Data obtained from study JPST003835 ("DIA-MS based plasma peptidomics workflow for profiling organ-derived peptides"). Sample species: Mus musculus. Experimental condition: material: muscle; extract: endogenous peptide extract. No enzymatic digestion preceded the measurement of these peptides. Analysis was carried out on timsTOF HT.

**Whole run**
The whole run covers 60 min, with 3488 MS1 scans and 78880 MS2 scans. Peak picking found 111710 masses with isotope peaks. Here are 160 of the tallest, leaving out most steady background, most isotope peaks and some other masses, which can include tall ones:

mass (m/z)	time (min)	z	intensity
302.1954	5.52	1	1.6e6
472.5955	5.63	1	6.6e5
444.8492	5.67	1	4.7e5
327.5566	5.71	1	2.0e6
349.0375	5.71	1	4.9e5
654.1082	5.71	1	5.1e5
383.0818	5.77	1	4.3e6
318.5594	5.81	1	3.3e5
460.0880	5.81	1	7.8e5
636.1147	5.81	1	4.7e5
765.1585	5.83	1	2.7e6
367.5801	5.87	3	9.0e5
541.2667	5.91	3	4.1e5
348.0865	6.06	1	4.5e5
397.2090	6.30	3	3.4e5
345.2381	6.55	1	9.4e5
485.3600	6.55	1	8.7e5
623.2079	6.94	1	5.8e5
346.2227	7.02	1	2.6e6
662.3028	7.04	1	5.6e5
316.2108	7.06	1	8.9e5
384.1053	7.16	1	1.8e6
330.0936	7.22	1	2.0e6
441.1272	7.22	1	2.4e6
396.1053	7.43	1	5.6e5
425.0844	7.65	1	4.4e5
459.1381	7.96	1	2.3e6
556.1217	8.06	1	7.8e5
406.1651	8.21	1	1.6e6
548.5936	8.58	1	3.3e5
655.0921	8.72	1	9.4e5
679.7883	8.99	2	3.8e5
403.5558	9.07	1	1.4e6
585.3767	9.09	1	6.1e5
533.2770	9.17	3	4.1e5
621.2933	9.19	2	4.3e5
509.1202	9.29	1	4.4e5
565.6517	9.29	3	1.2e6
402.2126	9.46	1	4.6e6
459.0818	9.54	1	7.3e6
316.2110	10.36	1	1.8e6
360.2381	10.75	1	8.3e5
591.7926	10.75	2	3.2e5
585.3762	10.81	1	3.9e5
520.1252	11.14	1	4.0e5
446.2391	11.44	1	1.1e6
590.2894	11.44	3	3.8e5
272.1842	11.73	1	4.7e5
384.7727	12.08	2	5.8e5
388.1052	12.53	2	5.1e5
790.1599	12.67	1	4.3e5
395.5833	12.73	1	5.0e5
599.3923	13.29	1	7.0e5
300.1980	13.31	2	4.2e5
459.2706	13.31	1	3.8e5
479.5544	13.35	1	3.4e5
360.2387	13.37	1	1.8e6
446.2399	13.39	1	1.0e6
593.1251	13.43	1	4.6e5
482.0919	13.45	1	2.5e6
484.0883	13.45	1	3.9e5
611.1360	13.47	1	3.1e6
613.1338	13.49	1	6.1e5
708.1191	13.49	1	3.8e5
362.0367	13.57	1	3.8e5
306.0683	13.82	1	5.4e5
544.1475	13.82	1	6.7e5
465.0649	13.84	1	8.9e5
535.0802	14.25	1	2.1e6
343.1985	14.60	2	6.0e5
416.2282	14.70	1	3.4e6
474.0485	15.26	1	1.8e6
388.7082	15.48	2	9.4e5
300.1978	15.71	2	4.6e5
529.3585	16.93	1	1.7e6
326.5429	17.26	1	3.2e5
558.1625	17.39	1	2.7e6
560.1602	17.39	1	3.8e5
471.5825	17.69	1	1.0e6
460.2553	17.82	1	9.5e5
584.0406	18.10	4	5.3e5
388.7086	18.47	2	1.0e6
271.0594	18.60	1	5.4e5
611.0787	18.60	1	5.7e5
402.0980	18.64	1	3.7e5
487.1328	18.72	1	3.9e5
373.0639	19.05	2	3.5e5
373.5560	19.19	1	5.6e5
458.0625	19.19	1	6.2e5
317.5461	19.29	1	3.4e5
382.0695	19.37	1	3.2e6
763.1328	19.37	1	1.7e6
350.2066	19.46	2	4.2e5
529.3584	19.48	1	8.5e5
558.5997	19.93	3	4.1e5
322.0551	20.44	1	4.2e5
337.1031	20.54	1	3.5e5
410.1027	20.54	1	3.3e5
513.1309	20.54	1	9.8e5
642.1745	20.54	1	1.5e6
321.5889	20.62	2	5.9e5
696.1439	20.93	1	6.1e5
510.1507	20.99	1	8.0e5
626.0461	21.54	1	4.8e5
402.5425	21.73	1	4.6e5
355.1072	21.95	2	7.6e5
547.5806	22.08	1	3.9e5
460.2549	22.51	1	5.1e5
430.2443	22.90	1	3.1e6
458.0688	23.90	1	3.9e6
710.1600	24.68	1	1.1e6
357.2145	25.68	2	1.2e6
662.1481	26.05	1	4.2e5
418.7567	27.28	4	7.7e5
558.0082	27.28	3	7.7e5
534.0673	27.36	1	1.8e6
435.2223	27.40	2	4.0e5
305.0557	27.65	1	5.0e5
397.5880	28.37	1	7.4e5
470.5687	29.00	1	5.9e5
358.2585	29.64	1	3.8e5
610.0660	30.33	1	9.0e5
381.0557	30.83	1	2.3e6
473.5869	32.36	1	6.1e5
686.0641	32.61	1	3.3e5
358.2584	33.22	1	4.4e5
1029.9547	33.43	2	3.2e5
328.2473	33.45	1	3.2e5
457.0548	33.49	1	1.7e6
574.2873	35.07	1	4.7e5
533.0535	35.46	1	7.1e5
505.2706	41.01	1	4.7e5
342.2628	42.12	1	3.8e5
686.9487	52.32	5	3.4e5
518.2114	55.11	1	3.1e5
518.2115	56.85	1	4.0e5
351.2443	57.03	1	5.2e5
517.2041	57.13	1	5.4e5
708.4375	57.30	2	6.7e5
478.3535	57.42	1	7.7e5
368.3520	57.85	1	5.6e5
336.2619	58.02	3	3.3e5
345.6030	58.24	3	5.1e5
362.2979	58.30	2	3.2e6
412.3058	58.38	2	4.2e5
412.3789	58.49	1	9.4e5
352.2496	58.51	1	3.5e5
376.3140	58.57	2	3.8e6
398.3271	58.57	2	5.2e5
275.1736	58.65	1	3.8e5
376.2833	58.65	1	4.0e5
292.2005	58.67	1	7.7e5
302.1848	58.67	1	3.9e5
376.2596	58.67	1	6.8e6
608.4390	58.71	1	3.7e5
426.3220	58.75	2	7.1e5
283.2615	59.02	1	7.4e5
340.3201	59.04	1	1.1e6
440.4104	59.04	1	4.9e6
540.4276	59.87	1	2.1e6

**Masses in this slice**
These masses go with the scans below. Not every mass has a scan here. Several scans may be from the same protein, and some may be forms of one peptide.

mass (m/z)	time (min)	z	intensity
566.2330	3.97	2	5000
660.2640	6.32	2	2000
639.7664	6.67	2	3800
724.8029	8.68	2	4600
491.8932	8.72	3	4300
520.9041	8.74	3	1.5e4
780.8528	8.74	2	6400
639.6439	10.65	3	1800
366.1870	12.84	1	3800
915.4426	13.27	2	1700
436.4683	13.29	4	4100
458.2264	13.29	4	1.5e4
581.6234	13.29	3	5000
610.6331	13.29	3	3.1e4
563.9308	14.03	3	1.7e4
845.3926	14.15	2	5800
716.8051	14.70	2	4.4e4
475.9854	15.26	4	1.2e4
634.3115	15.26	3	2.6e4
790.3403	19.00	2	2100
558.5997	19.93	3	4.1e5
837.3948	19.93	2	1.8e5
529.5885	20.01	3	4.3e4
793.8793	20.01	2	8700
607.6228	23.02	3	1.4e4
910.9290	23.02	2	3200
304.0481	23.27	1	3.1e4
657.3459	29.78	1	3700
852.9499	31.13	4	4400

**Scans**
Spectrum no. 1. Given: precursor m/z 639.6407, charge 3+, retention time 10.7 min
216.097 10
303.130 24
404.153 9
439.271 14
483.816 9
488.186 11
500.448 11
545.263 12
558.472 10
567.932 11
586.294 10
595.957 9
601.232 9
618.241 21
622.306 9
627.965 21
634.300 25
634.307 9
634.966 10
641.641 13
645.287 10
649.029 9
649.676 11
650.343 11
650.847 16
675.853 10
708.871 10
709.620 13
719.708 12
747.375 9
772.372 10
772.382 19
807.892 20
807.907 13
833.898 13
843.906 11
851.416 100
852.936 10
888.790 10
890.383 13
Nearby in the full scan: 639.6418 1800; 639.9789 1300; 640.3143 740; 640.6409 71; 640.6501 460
Fragment annotation:
ion	m/z
y16^2+	851.416
b3	303.130
b6	618.241
y15^2+	807.892
y14^2+	772.382
y12^2+ isotope	650.847
y12^2+	650.343
b2	216.097
Top candidate: SQSAEDPSSSHM(ox)GIKIRA
Confidence in the match: toss-up
Lower-ranked matches: none close

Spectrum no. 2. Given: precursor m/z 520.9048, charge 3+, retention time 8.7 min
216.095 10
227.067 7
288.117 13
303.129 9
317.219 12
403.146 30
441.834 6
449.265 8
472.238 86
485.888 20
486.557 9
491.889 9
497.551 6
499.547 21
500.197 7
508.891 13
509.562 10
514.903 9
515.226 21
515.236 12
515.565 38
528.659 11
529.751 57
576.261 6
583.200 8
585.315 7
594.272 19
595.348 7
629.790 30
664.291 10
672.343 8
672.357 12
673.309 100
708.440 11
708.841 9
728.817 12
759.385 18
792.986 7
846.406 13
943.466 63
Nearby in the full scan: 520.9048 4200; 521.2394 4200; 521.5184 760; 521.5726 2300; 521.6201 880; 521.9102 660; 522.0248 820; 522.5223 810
Fragment annotation:
ion	m/z
y13^2+	673.309
y9^2+	472.238
y9	943.466
y10^2+	529.751
precursor-NH3^3+ isotope	515.565
y12^2+	629.790
SAED internal	403.146
precursor-NH3^3+	515.226
y11^2+	594.272
y7	759.385
SAE internal	288.117
y8	846.406
y3	317.219
precursor-H2O^3+ isotope	515.236
y14-NH3^2+	728.817
b2	216.095
y13-H2O^2+	664.291
precursor-H2O^3+	514.903
y14^3+	491.889
b3	303.129
y6	672.343
y5	585.315
Top candidate: SQSAEDPSSSHMGIK
Confidence in the match: near certain
Lower-ranked matches: none close

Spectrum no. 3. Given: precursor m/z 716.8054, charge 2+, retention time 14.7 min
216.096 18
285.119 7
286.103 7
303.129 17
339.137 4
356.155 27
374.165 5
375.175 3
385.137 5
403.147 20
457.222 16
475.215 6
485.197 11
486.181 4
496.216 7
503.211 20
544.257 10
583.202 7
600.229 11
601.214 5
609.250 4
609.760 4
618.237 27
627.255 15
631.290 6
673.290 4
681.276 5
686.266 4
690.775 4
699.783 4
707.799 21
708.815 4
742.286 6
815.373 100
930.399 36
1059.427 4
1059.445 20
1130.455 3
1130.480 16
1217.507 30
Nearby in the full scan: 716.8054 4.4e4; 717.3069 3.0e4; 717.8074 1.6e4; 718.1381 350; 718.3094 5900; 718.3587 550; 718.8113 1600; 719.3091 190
Relative to scan 2, the neutral mass is about 128.10 Da lighter. The peaks in common include scan 2's b2 and b3. Shifted by that mass, divided by the ion's charge: scan 2's y5 to 457.222 (y4 here), y6 to 544.257 (y5 here), y7 to 631.290 (y6 here), y9 to 815.373 (y8 here), y13^2+ to 609.250 (y12^2+ here).
Fragment annotation:
ion	m/z
y8	815.373
y9	930.399
y12	1217.507
b4-H2O	356.155
b6	618.237
precursor-H2O^2+	707.799
y10	1059.445
b5	503.211
SAED internal	403.147
b2	216.096
b3	303.129
y11	1130.480
y4	457.222
PSSSHM internal	627.255
b5-H2O	485.197
b6-H2O	600.229
y5	544.257
b3-H2O	285.119
PSSSH internal	496.216
b3-NH3	286.103
y6	631.290
a5	475.215
b4	374.165
b6-NH3	601.214
b5-NH3	486.181
y13^2+	673.290
y12^2+	609.250
Top candidate: SQSAEDPSSSHMGI
Confidence in the match: near certain
Lower-ranked matches: none close

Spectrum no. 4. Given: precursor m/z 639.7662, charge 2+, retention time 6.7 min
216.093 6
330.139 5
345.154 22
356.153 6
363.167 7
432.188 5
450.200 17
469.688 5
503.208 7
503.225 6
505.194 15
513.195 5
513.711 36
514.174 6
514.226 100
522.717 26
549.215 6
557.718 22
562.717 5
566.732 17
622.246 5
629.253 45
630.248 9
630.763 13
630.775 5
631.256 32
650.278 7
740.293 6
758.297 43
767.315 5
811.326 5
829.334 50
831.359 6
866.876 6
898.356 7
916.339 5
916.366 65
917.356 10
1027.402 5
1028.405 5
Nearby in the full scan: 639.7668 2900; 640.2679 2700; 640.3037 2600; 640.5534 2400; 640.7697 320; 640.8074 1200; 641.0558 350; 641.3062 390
Fragment annotation:
ion	m/z
y5	514.226
y9	916.366
y8	829.334
y6	629.253
y7	758.297
y10-H2O^2+	513.711
precursor-NH3^2+	631.256
y10^2+	522.717
y11-NH3^2+	557.718
b3-H2O	345.154
b4	450.200
precursor-H2O^2+	630.763
y9-H2O	898.356
b3	363.167
b6	650.278
b5-H2O	503.225
y7-H2O	740.293
b4-H2O	432.188
y3	330.139
y10-NH3 isotope	1028.405
y8-H2O	811.326
y10-NH3	1027.402
Top candidate: FSQSAEDPSSSH
Confidence in the match: near certain
Lower-ranked matches: none close

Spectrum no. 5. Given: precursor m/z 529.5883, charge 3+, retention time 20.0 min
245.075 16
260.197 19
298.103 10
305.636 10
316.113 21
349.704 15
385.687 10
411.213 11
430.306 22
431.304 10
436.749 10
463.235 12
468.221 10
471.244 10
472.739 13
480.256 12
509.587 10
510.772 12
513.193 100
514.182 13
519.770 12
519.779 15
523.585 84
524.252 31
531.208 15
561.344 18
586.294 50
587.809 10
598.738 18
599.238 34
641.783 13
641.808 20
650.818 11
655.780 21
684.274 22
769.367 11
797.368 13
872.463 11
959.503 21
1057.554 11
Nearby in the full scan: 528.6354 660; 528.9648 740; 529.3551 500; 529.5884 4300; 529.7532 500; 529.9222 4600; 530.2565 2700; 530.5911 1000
Fragment annotation:
ion	m/z
b5-H2O	513.193
precursor-H2O^3+	523.585
y11^2+	586.294
b12-NH3^2+	599.238
y4	430.306
y9	959.503
AED internal	316.113
b13-NH3^2+	655.780
y12-H2O^2+	641.808
y2	260.197
y5	561.344
b12-H2O^2+	598.738
y6^2+	349.704
b5	531.208
b5-NH3	514.182
y9^2+	480.256
y10-H2O^2+	519.770
y12^2+	650.818
y8	872.463
y9-H2O^2+	471.244
AED-H2O internal	298.103
Top candidate: QSAEDPSSSHMGIKI
Confidence in the match: near certain
Lower-ranked matches: none close

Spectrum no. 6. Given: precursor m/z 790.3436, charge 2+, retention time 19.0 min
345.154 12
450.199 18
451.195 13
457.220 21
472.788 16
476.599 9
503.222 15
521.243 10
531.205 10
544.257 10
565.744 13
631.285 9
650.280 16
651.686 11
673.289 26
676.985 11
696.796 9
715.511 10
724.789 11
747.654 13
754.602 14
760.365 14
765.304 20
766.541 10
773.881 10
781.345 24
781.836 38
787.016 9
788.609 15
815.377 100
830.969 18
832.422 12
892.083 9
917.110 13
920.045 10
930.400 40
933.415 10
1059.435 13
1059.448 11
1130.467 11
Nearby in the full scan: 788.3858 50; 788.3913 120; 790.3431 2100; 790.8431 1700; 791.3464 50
Against scan 3, the neutral mass is about 147.08 Da heavier. The peaks in common include scan 3's y4, y5, y6, y8, y9, y10, y11 and y13^2+. Moved by the same mass: that scan's b3 to 450.199 (b4 here), b4 to 521.243 (b5 here), b5 to 650.280 (b6 here), b6 to 765.304 (b7 here).
Fragment annotation:
ion	m/z
y8	815.377
y9	930.400
precursor-NH3^2+	781.836
y13^2+	673.289
precursor-H2O^2+	781.345
y4	457.220
b7	765.304
b4	450.199
b6	650.280
b5-H2O	503.222
y11^2+	565.744
y10	1059.435
b3-H2O	345.154
b14^2+	724.789
y11	1130.467
b5	521.243
y5	544.257
y6	631.285
Top candidate: FSQSAEDPSSSHMGI
Confidence in the match: near certain
Lower-ranked matches: none close

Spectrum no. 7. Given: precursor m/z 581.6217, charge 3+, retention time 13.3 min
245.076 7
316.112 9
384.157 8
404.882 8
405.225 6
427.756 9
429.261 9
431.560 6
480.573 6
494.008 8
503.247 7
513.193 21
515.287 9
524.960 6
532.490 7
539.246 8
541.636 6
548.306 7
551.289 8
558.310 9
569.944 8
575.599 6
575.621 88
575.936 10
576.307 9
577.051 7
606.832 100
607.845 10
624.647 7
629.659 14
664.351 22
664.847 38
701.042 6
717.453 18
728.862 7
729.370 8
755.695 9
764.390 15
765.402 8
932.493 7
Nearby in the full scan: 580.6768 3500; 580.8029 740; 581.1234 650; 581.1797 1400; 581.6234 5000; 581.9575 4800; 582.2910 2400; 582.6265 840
Relative to scan 5, this peptide measures about 156.10 Da heavier. Shifted by that mass, divided by the ion's charge: that scan's y5 to 717.453 (y6 here), y6^2+ to 427.756 (y7^2+ here), y9^2+ to 558.310 (y10^2+ here), y11^2+ to 664.351 (y12^2+ here), y12^2+ to 728.862 (y13^2+ here).
Fragment annotation:
ion	m/z
y11^2+	606.832
precursor-H2O^3+	575.621
y12^2+	664.351
b5-H2O	513.193
y6	717.453
y14^2+	764.390
precursor-NH3^3+	575.936
y10^2+	558.310
y7^2+	427.756
y13^2+ isotope	729.370
y13^2+	728.862
Top candidate: QSAEDPSSSHMGIKIR
Confidence in the match: very likely
Lower-ranked matches: none close

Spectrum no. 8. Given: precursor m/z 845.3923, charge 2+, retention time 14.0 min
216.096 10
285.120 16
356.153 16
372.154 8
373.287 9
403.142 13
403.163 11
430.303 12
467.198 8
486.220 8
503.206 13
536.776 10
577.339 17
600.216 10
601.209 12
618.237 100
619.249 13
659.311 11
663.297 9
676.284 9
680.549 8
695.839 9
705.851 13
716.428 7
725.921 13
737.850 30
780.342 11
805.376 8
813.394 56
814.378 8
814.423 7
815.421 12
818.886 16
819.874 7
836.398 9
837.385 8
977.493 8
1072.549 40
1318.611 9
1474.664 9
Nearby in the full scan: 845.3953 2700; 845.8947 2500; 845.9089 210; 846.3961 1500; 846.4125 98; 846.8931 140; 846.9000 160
Relative to scan 2, this peptide measures about 129.08 Da heavier. Recurring here: scan 2's b2. Moved by the same mass, divided by the ion's charge: that scan's y9 to 1072.549 (y10 here), y9^2+ to 536.776 (y10^2+ here), y13^2+ to 737.850 (y14^2+ here).
Fragment annotation:
ion	m/z
b6	618.237
precursor-CH4SO^2+	813.394
y10	1072.549
y14^2+	737.850
y5	577.339
b3-H2O	285.120
b4-H2O	356.153
b5	503.206
y14-CH4SO^2+	705.851
b6-NH3	601.209
y4	430.303
y10^2+	536.776
b6-H2O	600.216
b2	216.096
precursor-H2O^2+	836.398
y14	1474.664
y3	373.287
Top candidate: SQSAEDPSSSHM(ox)GIKI
Confidence in the match: very likely
Lower-ranked matches: none close

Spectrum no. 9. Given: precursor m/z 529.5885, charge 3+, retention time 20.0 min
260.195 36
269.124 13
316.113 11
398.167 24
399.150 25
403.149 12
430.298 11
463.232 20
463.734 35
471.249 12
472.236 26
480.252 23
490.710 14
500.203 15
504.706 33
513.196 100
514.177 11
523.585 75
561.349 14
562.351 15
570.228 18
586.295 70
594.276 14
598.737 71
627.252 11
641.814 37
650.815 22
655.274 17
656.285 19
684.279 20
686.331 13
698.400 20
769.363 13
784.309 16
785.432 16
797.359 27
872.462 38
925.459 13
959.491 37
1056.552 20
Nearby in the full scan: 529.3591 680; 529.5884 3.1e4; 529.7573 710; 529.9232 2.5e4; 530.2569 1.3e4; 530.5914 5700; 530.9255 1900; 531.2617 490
The same precursor as scan 5 and at about the same time. The peaks in common include scan 5's y2, y4, y5, y8, y9, y9^2+, y11^2+ and y12^2+.
Fragment annotation:
ion	m/z
b5-H2O	513.196
precursor-H2O^3+	523.585
b12-H2O^2+	598.737
y11^2+	586.295
y8	872.462
y12-H2O^2+	641.814
y9	959.491
y2	260.195
b10-H2O^2+	504.706
b4-NH3	399.150
b4-H2O	398.167
y9^2+	480.252
y12^2+	650.815
y6	698.400
y10	1056.552
b11-H2O^2+	570.228
b13-H2O^2+	655.274
y7	785.432
b8-H2O	784.309
y5	561.349
b3-H2O	269.124
y13^2+	686.331
y9-H2O^2+	471.249
AED internal	316.113
b5-NH3	514.177
PSSSHM internal	627.252
y4	430.298
Top candidate: QSAEDPSSSHMGIKI
Confidence in the match: near certain
Lower-ranked matches: none close

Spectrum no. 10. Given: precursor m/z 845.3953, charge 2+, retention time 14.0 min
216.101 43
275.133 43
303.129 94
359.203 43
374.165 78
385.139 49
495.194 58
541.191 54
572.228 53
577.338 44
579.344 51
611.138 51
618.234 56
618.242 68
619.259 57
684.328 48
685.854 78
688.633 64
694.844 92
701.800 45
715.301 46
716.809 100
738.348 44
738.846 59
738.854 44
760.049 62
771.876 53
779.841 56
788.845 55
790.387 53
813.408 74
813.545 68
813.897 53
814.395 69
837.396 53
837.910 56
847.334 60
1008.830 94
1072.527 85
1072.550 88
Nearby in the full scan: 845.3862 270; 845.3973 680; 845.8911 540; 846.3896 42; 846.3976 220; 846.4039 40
Same precursor as scan 8 and at about the same time. Recurring here: scan 8's b2, b6, y5 and y10.
Fragment annotation:
ion	m/z
b3	303.129
y10	1072.550
b4	374.165
b6	618.234
b15^2+	779.841
b7	715.301
y5	577.338
b2	216.101
a3	275.133
Top candidate: SQSAEDPSSSHM(ox)GIKI
Confidence in the match: very likely
Lower-ranked matches: none close

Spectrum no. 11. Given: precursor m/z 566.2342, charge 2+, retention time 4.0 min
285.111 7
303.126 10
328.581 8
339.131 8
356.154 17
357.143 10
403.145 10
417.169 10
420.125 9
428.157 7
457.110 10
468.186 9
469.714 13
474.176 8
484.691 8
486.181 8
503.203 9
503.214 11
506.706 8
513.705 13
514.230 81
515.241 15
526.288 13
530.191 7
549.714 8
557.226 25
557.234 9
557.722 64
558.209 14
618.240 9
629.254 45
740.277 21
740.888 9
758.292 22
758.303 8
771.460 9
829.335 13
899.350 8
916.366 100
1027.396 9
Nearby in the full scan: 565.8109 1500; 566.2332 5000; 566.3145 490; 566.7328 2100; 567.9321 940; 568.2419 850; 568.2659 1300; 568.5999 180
Relative to scan 4, the neutral mass is about 147.06 Da lighter. Shared peaks include that scan's y5, y6, y7, y8 and y9. Moved by the same mass: scan 4's b6 to 503.214 (b5 here).
Fragment annotation:
ion	m/z
y9	916.366
y5	514.230
precursor-NH3^2+	557.722
y6	629.254
precursor-H2O^2+	557.226
y7	758.292
y7-H2O	740.277
b4-H2O	356.154
y10-H2O^2+	513.705
y8	829.335
b5	503.214
b4-NH3	357.143
b3	303.126
SAED internal	403.145
y4	417.169
b6	618.240
y10-NH3	1027.396
b5-NH3	486.181
Top candidate: SQSAEDPSSSH
Confidence in the match: near certain
Lower-ranked matches: none close

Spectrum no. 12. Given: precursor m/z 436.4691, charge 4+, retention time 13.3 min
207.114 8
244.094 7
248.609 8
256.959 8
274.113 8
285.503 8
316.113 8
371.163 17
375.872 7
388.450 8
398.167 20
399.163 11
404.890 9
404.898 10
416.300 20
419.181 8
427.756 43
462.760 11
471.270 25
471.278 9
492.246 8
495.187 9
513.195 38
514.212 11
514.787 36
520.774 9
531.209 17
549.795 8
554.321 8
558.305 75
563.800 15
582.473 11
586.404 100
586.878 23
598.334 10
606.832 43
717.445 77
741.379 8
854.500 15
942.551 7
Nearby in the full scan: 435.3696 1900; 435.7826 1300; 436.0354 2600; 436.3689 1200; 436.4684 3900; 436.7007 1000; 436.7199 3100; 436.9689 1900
The same neutral mass as scan 7, at another charge and at about the same time. Shared peaks include that scan's y6, y7^2+, y10^2+ and y11^2+.
Fragment annotation:
ion	m/z
y5	586.404
y6	717.445
y10^2+	558.305
y11^2+	606.832
y7^2+	427.756
b5-H2O	513.195
y9^2+	514.787
y8^2+	471.270
b4-H2O	398.167
y3	416.300
b5	531.209
y7	854.500
y8-NH3^2+	462.760
SSSH internal	399.163
y11^3+	404.890
AED internal	316.113
y7^3+	285.503
y10-NH3^2+	549.795
Top candidate: QSAEDPSSSHMGIKIR
Confidence in the match: near certain
Lower-ranked matches: none close

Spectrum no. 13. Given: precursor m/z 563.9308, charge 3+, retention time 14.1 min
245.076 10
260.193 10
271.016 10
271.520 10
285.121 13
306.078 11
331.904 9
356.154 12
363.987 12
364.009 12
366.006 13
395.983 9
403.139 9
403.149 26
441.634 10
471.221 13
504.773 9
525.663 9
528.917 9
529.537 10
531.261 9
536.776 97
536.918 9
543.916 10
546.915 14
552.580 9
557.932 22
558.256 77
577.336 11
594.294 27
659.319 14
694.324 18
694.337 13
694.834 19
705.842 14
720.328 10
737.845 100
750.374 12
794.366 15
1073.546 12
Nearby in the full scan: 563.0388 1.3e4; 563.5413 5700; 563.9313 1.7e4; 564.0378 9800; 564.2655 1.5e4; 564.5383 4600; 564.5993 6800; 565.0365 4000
The same neutral mass as scan 8, at another charge and at about the same time. Shared peaks include that scan's y5, y10^2+ and y14^2+.
Fragment annotation:
ion	m/z
y14^2+	737.845
y10^2+	536.776
precursor-NH3^3+	558.256
y11^2+	594.294
precursor-H2O^3+	557.932
y13^2+	694.324
y14-CH4SO^2+	705.842
b3-H2O	285.121
b4-H2O	356.154
y5	577.336
y2	260.193
ED internal	245.076
y10-CH4SO^2+	504.773
Top candidate: SQSAEDPSSSHM(ox)GIKI
Confidence in the match: very likely
Lower-ranked matches: none close

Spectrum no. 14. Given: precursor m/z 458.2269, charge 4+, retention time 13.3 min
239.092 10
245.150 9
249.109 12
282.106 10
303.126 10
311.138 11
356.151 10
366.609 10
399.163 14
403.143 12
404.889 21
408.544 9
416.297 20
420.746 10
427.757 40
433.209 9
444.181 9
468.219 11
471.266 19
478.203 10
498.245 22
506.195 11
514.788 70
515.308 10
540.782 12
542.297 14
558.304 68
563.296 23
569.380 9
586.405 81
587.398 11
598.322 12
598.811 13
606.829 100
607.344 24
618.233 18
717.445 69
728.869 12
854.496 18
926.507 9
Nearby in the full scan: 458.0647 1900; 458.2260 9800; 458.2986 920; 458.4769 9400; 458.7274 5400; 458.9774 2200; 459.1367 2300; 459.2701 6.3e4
Relative to scan 12, this peptide measures about 87.03 Da heavier. The peaks in common include scan 12's y6, y7, y7^2+, y8^2+, y9^2+, y10^2+, y11^2+ and y11^3+. Moved by the same mass: that scan's b5 to 618.233 (b6 here).
Fragment annotation:
ion	m/z
y11^2+	606.829
y5	586.405
y9^2+	514.788
y6	717.445
y10^2+	558.304
y7^2+	427.757
y11^3+	404.889
y3	416.297
y8^2+	471.266
y7	854.496
b6	618.233
SSSH internal	399.163
y11-NH3^2+	598.322
y13^2+	728.869
SAED internal	403.143
b3	303.126
b4-H2O	356.151
y5-NH3	569.380
Top candidate: SQSAEDPSSSHMGIKIR
Confidence in the match: near certain
Lower-ranked matches: none close

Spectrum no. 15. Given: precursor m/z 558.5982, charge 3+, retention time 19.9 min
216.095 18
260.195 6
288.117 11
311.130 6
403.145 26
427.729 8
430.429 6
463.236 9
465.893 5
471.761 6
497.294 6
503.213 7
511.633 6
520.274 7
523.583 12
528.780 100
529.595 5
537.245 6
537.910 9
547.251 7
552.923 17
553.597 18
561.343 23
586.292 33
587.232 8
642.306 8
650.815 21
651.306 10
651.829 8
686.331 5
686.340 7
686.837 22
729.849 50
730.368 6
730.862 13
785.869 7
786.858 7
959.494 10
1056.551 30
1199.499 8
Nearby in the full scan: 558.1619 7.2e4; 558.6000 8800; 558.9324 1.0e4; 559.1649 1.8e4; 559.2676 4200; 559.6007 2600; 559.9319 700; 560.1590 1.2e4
Against scan 8, the neutral mass is about 16.00 Da lighter. Shared peaks include scan 8's b2 and b5. Moved by the same mass, divided by the ion's charge: scan 8's y5 to 561.343, y10 to 1056.551, y10^2+ to 528.780, y14^2+ to 729.849.
Fragment annotation:
ion	m/z
y10^2+	528.780
y14^2+	729.849
y11^2+	586.292
y10	1056.551
SAED internal	403.145
y5	561.343
y12^2+	650.815
b2	216.095
precursor-NH3^3+	552.923
SAE internal	288.117
y9	959.494
y8-H2O^2+	427.729
y12-NH3^2+	642.306
b5	503.213
y2	260.195
y13^2+	686.331
Top candidate: SQSAEDPSSSHMGIKI
Confidence in the match: near certain
Lower-ranked matches: none close

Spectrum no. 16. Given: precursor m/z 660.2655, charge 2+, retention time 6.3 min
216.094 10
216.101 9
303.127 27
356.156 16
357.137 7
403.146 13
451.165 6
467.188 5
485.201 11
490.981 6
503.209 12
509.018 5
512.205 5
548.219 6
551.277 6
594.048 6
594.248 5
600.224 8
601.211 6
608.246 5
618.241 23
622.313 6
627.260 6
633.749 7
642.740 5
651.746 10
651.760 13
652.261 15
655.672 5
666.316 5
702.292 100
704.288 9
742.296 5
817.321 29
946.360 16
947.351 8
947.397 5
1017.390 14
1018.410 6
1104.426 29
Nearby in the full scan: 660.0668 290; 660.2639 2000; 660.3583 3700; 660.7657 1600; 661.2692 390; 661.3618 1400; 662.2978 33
Compared with scan 3, this peptide measures about 113.08 Da lighter. Recurring here: that scan's b2, b3, b5 and b6. Moved by the same mass: that scan's y8 to 702.292 (y7 here), y9 to 817.321 (y8 here), y10 to 946.360 (y9 here), y11 to 1017.390 (y10 here), y12 to 1104.426 (y11 here).
Fragment annotation:
ion	m/z
y7	702.292
y11	1104.426
y8	817.321
b3	303.127
b6	618.241
y9	946.360
b4-H2O	356.156
y10	1017.390
SAED internal	403.146
b5	503.209
b5-H2O	485.201
precursor-NH3^2+	651.746
b2	216.101
b6-H2O	600.224
b4-NH3	357.137
PSSSHM internal	627.260
b6-NH3	601.211
b11-H2O^2+	548.219
Top candidate: SQSAEDPSSSHMG
Confidence in the match: very likely
Lower-ranked matches: none close

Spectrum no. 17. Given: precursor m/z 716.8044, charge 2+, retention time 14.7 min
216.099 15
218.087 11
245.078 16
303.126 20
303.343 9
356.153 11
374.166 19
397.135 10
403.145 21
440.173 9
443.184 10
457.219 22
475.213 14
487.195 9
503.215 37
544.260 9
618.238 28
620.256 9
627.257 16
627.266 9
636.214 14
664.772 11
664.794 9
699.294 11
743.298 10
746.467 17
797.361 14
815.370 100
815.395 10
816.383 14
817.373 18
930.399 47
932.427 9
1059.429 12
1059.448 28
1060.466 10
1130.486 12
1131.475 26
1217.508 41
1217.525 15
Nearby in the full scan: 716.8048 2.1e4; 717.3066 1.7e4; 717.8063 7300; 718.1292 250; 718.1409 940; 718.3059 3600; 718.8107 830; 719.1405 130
Same precursor as scan 3 and at about the same time. Shared peaks include that scan's b6, y4, y5, y8, y9, y10, y11 and y12.
Fragment annotation:
ion	m/z
y8	815.370
y9	930.399
y12	1217.508
b5	503.215
b6	618.238
y10	1059.448
y4	457.219
SAED internal	403.145
b3	303.126
b4	374.166
PSSSHM internal	627.257
ED internal	245.078
b2	216.099
a5	475.213
y8-H2O	797.361
y11	1130.486
b4-H2O	356.153
y13-NH3^2+	664.772
y5	544.260
Top candidate: SQSAEDPSSSHMGI
Confidence in the match: near certain
Lower-ranked matches: none close

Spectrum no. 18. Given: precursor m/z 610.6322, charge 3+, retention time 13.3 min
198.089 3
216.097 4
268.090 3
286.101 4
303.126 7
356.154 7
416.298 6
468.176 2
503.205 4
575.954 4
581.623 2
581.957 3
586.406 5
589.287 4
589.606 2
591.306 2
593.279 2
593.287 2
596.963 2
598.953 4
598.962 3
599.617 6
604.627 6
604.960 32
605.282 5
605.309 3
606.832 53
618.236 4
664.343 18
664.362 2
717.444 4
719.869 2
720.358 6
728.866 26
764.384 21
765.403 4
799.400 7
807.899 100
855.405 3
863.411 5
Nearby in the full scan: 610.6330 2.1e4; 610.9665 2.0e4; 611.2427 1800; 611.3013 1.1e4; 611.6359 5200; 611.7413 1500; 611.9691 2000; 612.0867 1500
Same neutral mass as scan 14, at another charge and at about the same time. Recurring here: scan 14's b3, b6, y3, y5, y6, y11^2+ and y13^2+.
Fragment annotation:
ion	m/z
y15^2+	807.899
y11^2+	606.832
precursor-NH3^3+	604.960
y13^2+	728.866
y14^2+	764.384
y12^2+	664.343
b3	303.126
b4-H2O	356.154
y13-NH3^2+	720.358
y3	416.298
precursor-H2O^3+	604.627
y5	586.406
y16-NH3^2+	863.411
b3-NH3	286.101
b2	216.097
b5	503.205
b6	618.236
y6	717.444
y16^3+ isotope	581.957
b2-H2O	198.089
y16^3+	581.623
y13-H2O^2+	719.869
Top candidate: SQSAEDPSSSHMGIKIR
Confidence in the match: near certain
Lower-ranked matches: none close

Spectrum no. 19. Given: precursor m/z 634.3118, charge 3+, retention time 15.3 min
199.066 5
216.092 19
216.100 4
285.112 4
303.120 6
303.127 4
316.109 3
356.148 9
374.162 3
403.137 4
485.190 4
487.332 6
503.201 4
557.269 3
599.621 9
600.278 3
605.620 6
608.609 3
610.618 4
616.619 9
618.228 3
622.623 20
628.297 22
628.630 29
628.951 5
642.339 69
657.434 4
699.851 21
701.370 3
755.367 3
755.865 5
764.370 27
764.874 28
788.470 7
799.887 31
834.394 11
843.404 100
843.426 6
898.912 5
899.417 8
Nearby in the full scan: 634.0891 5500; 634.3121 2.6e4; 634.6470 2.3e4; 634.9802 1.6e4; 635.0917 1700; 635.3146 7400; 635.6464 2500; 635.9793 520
Against scan 14, the neutral mass is about 71.04 Da heavier. The peaks in common include that scan's b3 and b6. Shifted by that mass, divided by the ion's charge: that scan's y3 to 487.332 (y4 here), y5 to 657.434 (y6 here), y6 to 788.470 (y7 here), y11^2+ to 642.339 (y12^2+ here), y13^2+ to 764.370 (y14^2+ here).
Fragment annotation:
ion	m/z
y12^2+	642.339
y15^2+	799.887
precursor-NH3^3+	628.630
y14^2+ isotope	764.874
y14^2+	764.370
precursor-H2O^3+	628.297
y13^2+	699.851
y16-H2O^2+	834.394
b4-H2O	356.148
y17-NH3^2+ isotope	899.417
y7	788.470
y16^2+	843.426
y4	487.332
b2-NH3	199.066
y14-NH3^2+	755.865
y17-NH3^2+	898.912
b3	303.127
b5-H2O	485.190
b2	216.100
b5	503.201
y6	657.434
b3-H2O	285.112
SAED internal	403.137
AED internal	316.109
y14-H2O^2+	755.367
b6	618.228
b4	374.162
Top candidate: SQSAEDPSSSHMGIKIRA
Confidence in the match: very likely
Lower-ranked matches: none close

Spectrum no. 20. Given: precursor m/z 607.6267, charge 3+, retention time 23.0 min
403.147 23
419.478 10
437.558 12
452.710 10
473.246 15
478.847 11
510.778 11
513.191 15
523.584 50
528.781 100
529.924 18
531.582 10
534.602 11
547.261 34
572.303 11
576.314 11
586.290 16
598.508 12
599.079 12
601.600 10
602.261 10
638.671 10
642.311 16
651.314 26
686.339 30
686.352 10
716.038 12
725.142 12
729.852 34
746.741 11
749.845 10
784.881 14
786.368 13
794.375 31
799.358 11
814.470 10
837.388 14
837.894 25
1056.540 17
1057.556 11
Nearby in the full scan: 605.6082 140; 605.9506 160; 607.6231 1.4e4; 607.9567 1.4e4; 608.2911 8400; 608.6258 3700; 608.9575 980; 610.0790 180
Against scan 15, the neutral mass is about 147.09 Da heavier. Recurring here: that scan's y10, y10^2+, y11^2+, y13^2+ and y14^2+.
Fragment annotation:
ion	m/z
y10^2+	528.781
y14^2+	729.852
y13^2+	686.339
y16^2+ isotope	837.894
SAED internal	403.147
y10	1056.540
y11^2+	586.290
y12-NH3^2+	642.311
y15-H2O^2+	784.881
y16^2+	837.388
Top candidate: FSQSAEDPSSSHMGIKI
Confidence in the match: very likely
Lower-ranked matches: none close

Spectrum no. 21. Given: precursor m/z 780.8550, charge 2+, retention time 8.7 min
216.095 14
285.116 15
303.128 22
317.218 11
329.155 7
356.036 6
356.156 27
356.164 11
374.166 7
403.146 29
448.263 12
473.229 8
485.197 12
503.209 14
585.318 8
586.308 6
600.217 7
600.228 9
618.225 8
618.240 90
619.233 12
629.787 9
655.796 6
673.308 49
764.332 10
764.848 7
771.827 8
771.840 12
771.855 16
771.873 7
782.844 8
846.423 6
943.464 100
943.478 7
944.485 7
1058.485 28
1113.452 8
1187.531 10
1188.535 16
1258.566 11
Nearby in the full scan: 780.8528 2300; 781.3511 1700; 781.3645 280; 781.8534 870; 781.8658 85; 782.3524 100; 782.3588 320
Same neutral mass as scan 2, at another charge and at about the same time. Shared peaks include scan 2's b2, b3, y3, y5, y8, y9, y12^2+ and y13^2+.
Fragment annotation:
ion	m/z
y9	943.464
b6	618.240
y13^2+	673.308
SAED internal	403.146
y10	1058.485
b4-H2O	356.156
b3	303.128
b3-H2O	285.116
b2	216.095
b5	503.209
precursor-H2O^2+	771.840
y4	448.263
b5-H2O	485.197
y3	317.218
y12	1258.566
y11	1187.531
b6-H2O	600.228
y12^2+	629.787
y5	585.318
b11	1113.452
b4	374.166
y8	846.423
Top candidate: SQSAEDPSSSHMGIK
Confidence in the match: near certain
Lower-ranked matches: none close

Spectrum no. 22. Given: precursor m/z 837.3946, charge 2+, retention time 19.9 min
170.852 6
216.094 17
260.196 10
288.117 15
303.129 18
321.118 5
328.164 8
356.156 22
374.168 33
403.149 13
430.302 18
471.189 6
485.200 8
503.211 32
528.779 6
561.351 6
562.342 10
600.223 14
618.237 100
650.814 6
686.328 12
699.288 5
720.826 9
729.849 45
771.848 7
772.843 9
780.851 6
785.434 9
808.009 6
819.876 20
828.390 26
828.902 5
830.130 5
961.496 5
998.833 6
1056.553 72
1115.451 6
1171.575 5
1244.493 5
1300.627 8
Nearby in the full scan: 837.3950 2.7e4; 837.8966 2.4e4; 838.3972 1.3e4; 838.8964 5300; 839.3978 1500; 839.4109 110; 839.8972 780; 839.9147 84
The same neutral mass as scan 15, in a different charge state and at about the same time. Recurring here: scan 15's b5, y2, y10, y10^2+, y12^2+, y13^2+ and y14^2+.
Fragment annotation:
ion	m/z
b6	618.237
y10	1056.553
y14^2+	729.849
b4	374.168
b5	503.211
precursor-H2O^2+	828.390
b4-H2O	356.156
y4	430.302
b3	303.129
SAE internal	288.117
b6-H2O	600.223
SAED internal	403.149
y13^2+	686.328
y2	260.196
y7	785.434
b5-H2O	485.200
y12	1300.627
b15^2+	771.848
y12^2+	650.814
y10^2+	528.779
y11	1171.575
b14-NH3^2+	699.288
b12	1244.493
Top candidate: SQSAEDPSSSHMGIKI
Confidence in the match: near certain
Lower-ranked matches: none close

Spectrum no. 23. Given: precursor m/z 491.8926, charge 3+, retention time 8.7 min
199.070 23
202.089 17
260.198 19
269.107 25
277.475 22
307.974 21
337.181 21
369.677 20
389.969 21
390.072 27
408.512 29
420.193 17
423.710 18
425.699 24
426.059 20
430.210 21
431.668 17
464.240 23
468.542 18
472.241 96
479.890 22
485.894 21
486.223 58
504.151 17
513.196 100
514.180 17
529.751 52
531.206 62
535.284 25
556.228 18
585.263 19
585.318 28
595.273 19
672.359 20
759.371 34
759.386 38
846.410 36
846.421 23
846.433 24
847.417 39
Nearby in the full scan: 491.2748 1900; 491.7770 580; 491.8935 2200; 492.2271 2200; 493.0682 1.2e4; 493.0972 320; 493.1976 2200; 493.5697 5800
Against scan 2, this peptide measures about 87.04 Da lighter. The peaks in common include that scan's y5, y6, y7, y8, y9^2+ and y10^2+.
Fragment annotation:
ion	m/z
b5-H2O	513.196
y9^2+	472.241
b5	531.206
precursor-NH3^3+	486.223
y10^2+	529.751
y8 isotope	847.417
y7	759.386
y8	846.410
y5	585.318
HM internal	269.107
b2-NH3	199.070
precursor-H2O^3+	485.894
y6	672.359
y2	260.198
y11-H2O^2+	585.263
y8^2+	423.710
b5-NH3	514.180
Top candidate: QSAEDPSSSHMGIK
Confidence in the match: near certain
Lower-ranked matches: none close

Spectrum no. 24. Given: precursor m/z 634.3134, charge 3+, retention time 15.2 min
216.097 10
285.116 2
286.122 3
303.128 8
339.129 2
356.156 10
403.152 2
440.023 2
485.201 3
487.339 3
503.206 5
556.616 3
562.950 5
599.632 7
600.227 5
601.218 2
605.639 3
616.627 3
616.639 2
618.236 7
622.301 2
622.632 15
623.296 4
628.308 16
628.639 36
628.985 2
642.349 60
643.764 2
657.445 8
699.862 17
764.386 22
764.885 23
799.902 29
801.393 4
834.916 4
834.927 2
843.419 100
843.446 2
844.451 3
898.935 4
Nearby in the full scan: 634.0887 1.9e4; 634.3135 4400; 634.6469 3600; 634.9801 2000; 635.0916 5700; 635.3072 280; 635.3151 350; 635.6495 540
Same precursor as scan 19 and at about the same time. Recurring here: that scan's b6, y4, y6, y12^2+, y13^2+, y14^2+, y15^2+ and y16^2+.
Fragment annotation:
ion	m/z
y16^2+	843.419
y12^2+	642.349
precursor-NH3^3+	628.639
y15^2+	799.902
y14^2+ isotope	764.885
y14^2+	764.386
y13^2+	699.862
precursor-H2O^3+	628.308
b2	216.097
b4-H2O	356.156
y6	657.445
b3	303.128
b6	618.236
b6-H2O	600.227
b5	503.206
y16-NH3^2+	834.916
y17-NH3^2+	898.935
y4	487.339
b5-H2O	485.201
b6-NH3	601.218
b3-H2O	285.116
Top candidate: SQSAEDPSSSHMGIKIRA
Confidence in the match: very likely
Lower-ranked matches: none close

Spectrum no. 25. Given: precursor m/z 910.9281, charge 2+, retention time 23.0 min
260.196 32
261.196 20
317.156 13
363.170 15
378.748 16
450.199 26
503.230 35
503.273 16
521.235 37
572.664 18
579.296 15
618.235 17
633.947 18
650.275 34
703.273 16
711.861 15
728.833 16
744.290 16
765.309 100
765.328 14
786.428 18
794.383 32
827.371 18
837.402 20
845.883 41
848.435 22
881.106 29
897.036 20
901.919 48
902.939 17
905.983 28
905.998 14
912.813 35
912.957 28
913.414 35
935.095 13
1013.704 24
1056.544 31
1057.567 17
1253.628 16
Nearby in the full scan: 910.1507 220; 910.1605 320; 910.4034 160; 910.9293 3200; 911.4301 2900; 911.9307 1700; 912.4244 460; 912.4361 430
Compared with scan 22, this peptide measures about 147.07 Da heavier. Shared peaks include that scan's y2 and y10. Moved by the same mass: that scan's b3 to 450.199 (b4 here), b4 to 521.235 (b5 here), b5 to 650.275 (b6 here), b6 to 765.309 (b7 here).
Fragment annotation:
ion	m/z
b7	765.309
precursor-H2O^2+	901.919
b5	521.235
b5-H2O	503.230
b6	650.275
y2	260.196
y10	1056.544
b4	450.199
y16^2+	837.402
b3	363.170
Top candidate: FSQSAEDPSSSHMGIKI
Confidence in the match: very likely
Lower-ranked matches: none close

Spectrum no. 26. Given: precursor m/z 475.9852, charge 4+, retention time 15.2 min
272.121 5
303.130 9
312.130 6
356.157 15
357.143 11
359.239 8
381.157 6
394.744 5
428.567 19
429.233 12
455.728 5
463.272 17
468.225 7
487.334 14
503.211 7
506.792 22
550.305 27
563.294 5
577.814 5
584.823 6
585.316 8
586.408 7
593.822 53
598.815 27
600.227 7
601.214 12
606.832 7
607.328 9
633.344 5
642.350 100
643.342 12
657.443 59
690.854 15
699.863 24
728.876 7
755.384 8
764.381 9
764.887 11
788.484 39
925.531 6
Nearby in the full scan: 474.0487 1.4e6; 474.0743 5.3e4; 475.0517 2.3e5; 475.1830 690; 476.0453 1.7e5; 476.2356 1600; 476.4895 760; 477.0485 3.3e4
Same neutral mass as scan 19, at another charge and at about the same time. Recurring here: that scan's b3, b5, y4, y6, y7, y12^2+, y13^2+ and y14^2+.
Fragment annotation:
ion	m/z
y12^2+	642.350
y6	657.443
y11^2+	593.822
y7	788.484
y10^2+	550.305
y13^2+	699.863
y9^2+	506.792
y12^3+	428.567
y8^2+	463.272
y13-H2O^2+	690.854
b4-H2O	356.157
y4	487.334
b6-NH3	601.214
y14^2+ isotope	764.887
b4-NH3	357.143
y14^2+	764.381
b3	303.130
y14-H2O^2+	755.384
y3	359.239
y11-NH3^2+	585.316
b5	503.211
b6-H2O	600.227
y11-H2O^2+	584.823
y8	925.531
SSH internal	312.130
PSS internal	272.121
y7^2+	394.744
y12-H2O^2+	633.344
Top candidate: SQSAEDPSSSHMGIKIRA
Confidence in the match: near certain
Lower-ranked matches: none close

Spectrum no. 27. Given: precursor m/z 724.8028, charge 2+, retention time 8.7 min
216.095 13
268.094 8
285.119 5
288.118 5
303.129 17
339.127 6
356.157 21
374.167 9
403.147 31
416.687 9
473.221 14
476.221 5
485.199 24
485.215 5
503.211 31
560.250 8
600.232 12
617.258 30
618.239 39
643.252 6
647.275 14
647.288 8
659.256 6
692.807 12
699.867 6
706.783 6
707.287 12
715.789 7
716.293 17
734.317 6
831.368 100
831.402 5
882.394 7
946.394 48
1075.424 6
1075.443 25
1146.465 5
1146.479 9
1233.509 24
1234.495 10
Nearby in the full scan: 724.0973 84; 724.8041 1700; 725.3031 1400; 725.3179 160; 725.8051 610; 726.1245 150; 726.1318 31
Against scan 3, this peptide measures about 15.99 Da heavier. Recurring here: scan 3's b2, b3, b4, b5 and b6. Moved by the same mass: scan 3's y4 to 473.221, y5 to 560.250, y6 to 647.288, y8 to 831.368, y9 to 946.394.
Fragment annotation:
ion	m/z
y8	831.368
y9	946.394
b6	618.239
SAED internal	403.147
b5	503.211
y12^2+	617.258
y10	1075.443
y12	1233.509
b5-H2O	485.199
b4-H2O	356.157
precursor-NH3^2+	716.293
b3	303.129
y4	473.221
b2	216.095
precursor-CH4SO^2+	692.807
b6-H2O	600.232
y11	1146.479
b4	374.167
y5	560.250
y6	647.288
y9-CH4SO	882.394
y7	734.317
PSSSHM(ox) internal	643.252
b13^2+	659.256
b3-H2O	285.119
SAE internal	288.118
Top candidate: SQSAEDPSSSHM(ox)GI
Confidence in the match: near certain
Lower-ranked matches: none close

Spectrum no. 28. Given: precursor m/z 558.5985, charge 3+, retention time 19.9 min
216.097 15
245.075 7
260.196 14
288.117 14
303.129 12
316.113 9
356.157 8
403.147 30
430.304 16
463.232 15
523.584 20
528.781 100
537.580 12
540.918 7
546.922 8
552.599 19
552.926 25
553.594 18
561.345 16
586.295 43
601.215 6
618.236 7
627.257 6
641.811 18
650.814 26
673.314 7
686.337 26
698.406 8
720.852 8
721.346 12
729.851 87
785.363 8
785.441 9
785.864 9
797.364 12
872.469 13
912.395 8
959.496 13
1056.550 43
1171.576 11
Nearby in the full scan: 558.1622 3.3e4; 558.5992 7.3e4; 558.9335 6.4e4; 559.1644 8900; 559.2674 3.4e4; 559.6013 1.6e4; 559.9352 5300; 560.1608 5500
The same precursor as scan 15 and at about the same time. The peaks in common include scan 15's y5, y9, y10, y10^2+, y11^2+, y12^2+, y13^2+ and y14^2+.
Fragment annotation:
ion	m/z
y10^2+	528.781
y14^2+	729.851
y11^2+	586.295
y10	1056.550
SAED internal	403.147
y13^2+	686.337
y12^2+	650.814
precursor-NH3^3+	552.926
precursor-H2O^3+	552.599
y12-H2O^2+	641.811
y4	430.304
y5	561.345
b2	216.097
y2	260.196
y9	959.496
y8	872.469
b3	303.129
y14-NH3^2+	721.346
y11	1171.576
y7	785.441
y15-NH3^2+ isotope	785.864
AED internal	316.113
y15-NH3^2+	785.363
y14-H2O^2+	720.852
b4-H2O	356.157
y6	698.406
b6	618.236
PSSSHM internal	627.257
b6-NH3	601.215
Top candidate: SQSAEDPSSSHMGIKI
Confidence in the match: near certain
Lower-ranked matches: none close

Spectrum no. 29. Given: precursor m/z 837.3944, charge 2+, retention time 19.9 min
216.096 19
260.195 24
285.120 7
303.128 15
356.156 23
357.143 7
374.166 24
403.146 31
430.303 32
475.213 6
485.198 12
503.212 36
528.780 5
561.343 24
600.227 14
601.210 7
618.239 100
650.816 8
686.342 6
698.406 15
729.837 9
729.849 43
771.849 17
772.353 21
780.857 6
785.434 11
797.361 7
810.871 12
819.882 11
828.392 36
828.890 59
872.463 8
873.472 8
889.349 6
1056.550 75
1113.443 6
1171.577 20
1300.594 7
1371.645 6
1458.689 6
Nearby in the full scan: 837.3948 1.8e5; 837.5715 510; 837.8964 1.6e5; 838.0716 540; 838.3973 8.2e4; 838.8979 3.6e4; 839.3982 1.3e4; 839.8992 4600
The same precursor as scan 22 and at about the same time. Recurring here: scan 22's y4, y7, y10, y10^2+, y11, y12^2+, y13^2+ and y14^2+.
Fragment annotation:
ion	m/z
b6	618.239
y10	1056.550
precursor-NH3^2+	828.890
y14^2+	729.849
precursor-H2O^2+	828.392
b5	503.212
y4	430.303
SAED internal	403.146
y5	561.343
y2	260.195
b4	374.166
b4-H2O	356.156
b15^2+ isotope	772.353
y11	1171.577
b2	216.096
b15^2+	771.849
b3	303.128
y6	698.406
b6-H2O	600.227
b5-H2O	485.198
y7	785.434
y12^2+	650.816
y8	872.463
y8 isotope	873.472
b4-NH3	357.143
y12	1300.594
b3-H2O	285.120
b6-NH3	601.210
b11	1113.443
b9	889.349
y14	1458.689
y13^2+	686.342
y13	1371.645
a5	475.213
y10^2+	528.780
Top candidate: SQSAEDPSSSHMGIKI
Confidence in the match: near certain
Lower-ranked matches: none close

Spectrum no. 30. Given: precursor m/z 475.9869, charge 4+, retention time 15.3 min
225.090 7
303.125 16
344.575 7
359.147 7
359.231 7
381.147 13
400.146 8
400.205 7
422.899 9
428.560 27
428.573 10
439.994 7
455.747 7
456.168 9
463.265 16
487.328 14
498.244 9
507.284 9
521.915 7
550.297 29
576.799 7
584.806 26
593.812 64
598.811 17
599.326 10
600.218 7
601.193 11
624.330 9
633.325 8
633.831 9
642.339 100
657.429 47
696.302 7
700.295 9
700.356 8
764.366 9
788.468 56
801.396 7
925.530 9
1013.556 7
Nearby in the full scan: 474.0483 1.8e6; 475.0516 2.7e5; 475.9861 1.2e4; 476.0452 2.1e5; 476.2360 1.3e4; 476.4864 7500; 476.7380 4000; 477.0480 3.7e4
The same neutral mass as scan 24, at another charge and at about the same time. The peaks in common include that scan's b3, y4, y6 and y12^2+.
Fragment annotation:
ion	m/z
y12^2+	642.339
y11^2+	593.812
y7	788.468
y6	657.429
y10^2+	550.297
y12^3+	428.560
y11-H2O^2+	584.806
y8^2+	463.265
b3	303.125
y4	487.328
y8	925.530
y14^2+	764.366
y12-NH3^2+	633.831
b6-H2O	600.218
y3	359.231
Top candidate: SQSAEDPSSSHMGIKIRA
Confidence in the match: very likely
Lower-ranked matches: none close

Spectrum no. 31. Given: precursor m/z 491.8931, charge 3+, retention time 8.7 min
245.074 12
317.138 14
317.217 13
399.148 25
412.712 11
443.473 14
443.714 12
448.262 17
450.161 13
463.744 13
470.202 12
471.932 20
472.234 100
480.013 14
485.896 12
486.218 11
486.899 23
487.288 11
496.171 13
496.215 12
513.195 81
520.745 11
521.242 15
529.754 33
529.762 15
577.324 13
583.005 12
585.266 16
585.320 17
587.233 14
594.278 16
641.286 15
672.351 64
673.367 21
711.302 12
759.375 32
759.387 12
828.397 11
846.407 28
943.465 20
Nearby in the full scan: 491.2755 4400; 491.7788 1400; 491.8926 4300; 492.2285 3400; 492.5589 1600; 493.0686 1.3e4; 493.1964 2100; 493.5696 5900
Same precursor as scan 23 and at about the same time. The peaks in common include that scan's y5, y6, y7, y8, y9^2+ and y10^2+.
Fragment annotation:
ion	m/z
y9^2+	472.234
b5-H2O	513.195
y6	672.351
y10^2+	529.754
y8	846.407
b4-NH3	399.148
y9	943.465
y4	448.262
y5	585.320
y11^2+	594.278
y11-H2O^2+	585.266
y10-NH3^2+	521.242
y3	317.217
precursor-H2O^3+	485.896
PSSSH internal	496.215
y7	759.387
precursor-NH3^3+	486.218
y10-H2O^2+	520.745
y8-H2O	828.397
Top candidate: QSAEDPSSSHMGIK
Confidence in the match: near certain
Lower-ranked matches: none close

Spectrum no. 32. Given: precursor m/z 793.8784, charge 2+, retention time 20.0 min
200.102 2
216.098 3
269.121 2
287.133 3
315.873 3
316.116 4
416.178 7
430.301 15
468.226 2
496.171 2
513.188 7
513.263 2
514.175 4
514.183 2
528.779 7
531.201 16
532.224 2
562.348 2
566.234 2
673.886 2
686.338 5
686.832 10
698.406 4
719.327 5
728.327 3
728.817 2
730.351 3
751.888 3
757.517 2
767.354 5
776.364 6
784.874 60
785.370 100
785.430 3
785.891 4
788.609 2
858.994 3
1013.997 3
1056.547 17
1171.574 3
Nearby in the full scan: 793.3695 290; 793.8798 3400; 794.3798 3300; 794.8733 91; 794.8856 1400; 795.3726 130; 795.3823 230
Same neutral mass as scan 9, in a different charge state and at about the same time. Shared peaks include that scan's y4, y6, y7, y10 and y13^2+.
Fragment annotation:
ion	m/z
precursor-NH3^2+	785.370
precursor-H2O^2+	784.874
y10	1056.547
b5	531.201
y4	430.301
y10^2+	528.779
b5-H2O	513.188
b4	416.178
b14-H2O^2+	719.327
y13^2+	686.338
y6	698.406
b5-NH3	514.175
b14^2+	728.327
y7	785.430
b3	287.133
y11	1171.574
b2	216.098
b3-H2O	269.121
Top candidate: QSAEDPSSSHMGIKI
Confidence in the match: near certain
Lower-ranked matches: none close

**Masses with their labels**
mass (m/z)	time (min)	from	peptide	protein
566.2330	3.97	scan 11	SQSAEDPSSSH	Svs5
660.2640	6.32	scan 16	SQSAEDPSSSHMG	Svs5
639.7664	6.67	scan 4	FSQSAEDPSSSH	Svs5
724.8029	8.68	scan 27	SQSAEDPSSSHM(ox)GI	Svs5
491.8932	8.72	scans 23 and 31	QSAEDPSSSHMGIK	Svs5
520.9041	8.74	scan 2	SQSAEDPSSSHMGIK	Svs5
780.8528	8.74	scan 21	SQSAEDPSSSHMGIK	Svs5
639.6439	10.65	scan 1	SQSAEDPSSSHM(ox)GIKIRA (uncertain)	Svs5, if the peptide is right
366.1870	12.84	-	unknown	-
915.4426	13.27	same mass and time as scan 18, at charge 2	SQSAEDPSSSHMGIKIR	Svs5
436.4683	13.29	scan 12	QSAEDPSSSHMGIKIR	Svs5
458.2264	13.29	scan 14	SQSAEDPSSSHMGIKIR	Svs5
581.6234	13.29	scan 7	QSAEDPSSSHMGIKIR	Svs5
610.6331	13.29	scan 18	SQSAEDPSSSHMGIKIR	Svs5
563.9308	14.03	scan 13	SQSAEDPSSSHM(ox)GIKI	Svs5
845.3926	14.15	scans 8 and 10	SQSAEDPSSSHM(ox)GIKI	Svs5
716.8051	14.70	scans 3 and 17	SQSAEDPSSSHMGI	Svs5
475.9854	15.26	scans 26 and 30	SQSAEDPSSSHMGIKIRA	Svs5
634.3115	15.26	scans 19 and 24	SQSAEDPSSSHMGIKIRA	Svs5
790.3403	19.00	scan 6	FSQSAEDPSSSHMGI	Svs5
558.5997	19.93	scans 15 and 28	SQSAEDPSSSHMGIKI	Svs5
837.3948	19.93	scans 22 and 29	SQSAEDPSSSHMGIKI	Svs5
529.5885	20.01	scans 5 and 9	QSAEDPSSSHMGIKI	Svs5
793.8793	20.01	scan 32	QSAEDPSSSHMGIKI	Svs5
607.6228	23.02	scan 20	FSQSAEDPSSSHMGIKI	Svs5
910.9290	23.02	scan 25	FSQSAEDPSSSHMGIKI	Svs5
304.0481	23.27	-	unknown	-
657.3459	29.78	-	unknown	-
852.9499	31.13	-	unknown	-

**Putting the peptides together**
- Scans 2, 3, 4, 5, 6, 7, 8, 9, 10, 11, 12, 13, 14, 15, 16, 17, 18, 19, 20, 21, 22, 23, 24, 25, 26, 27, 28, 29, 30, 31 and 32: 13 peptides of Seminal vesicle secretory protein 5 (Svs5, P30933). These scans cover residues 26-44 of its 122 residues. Scan 1 may belong here too.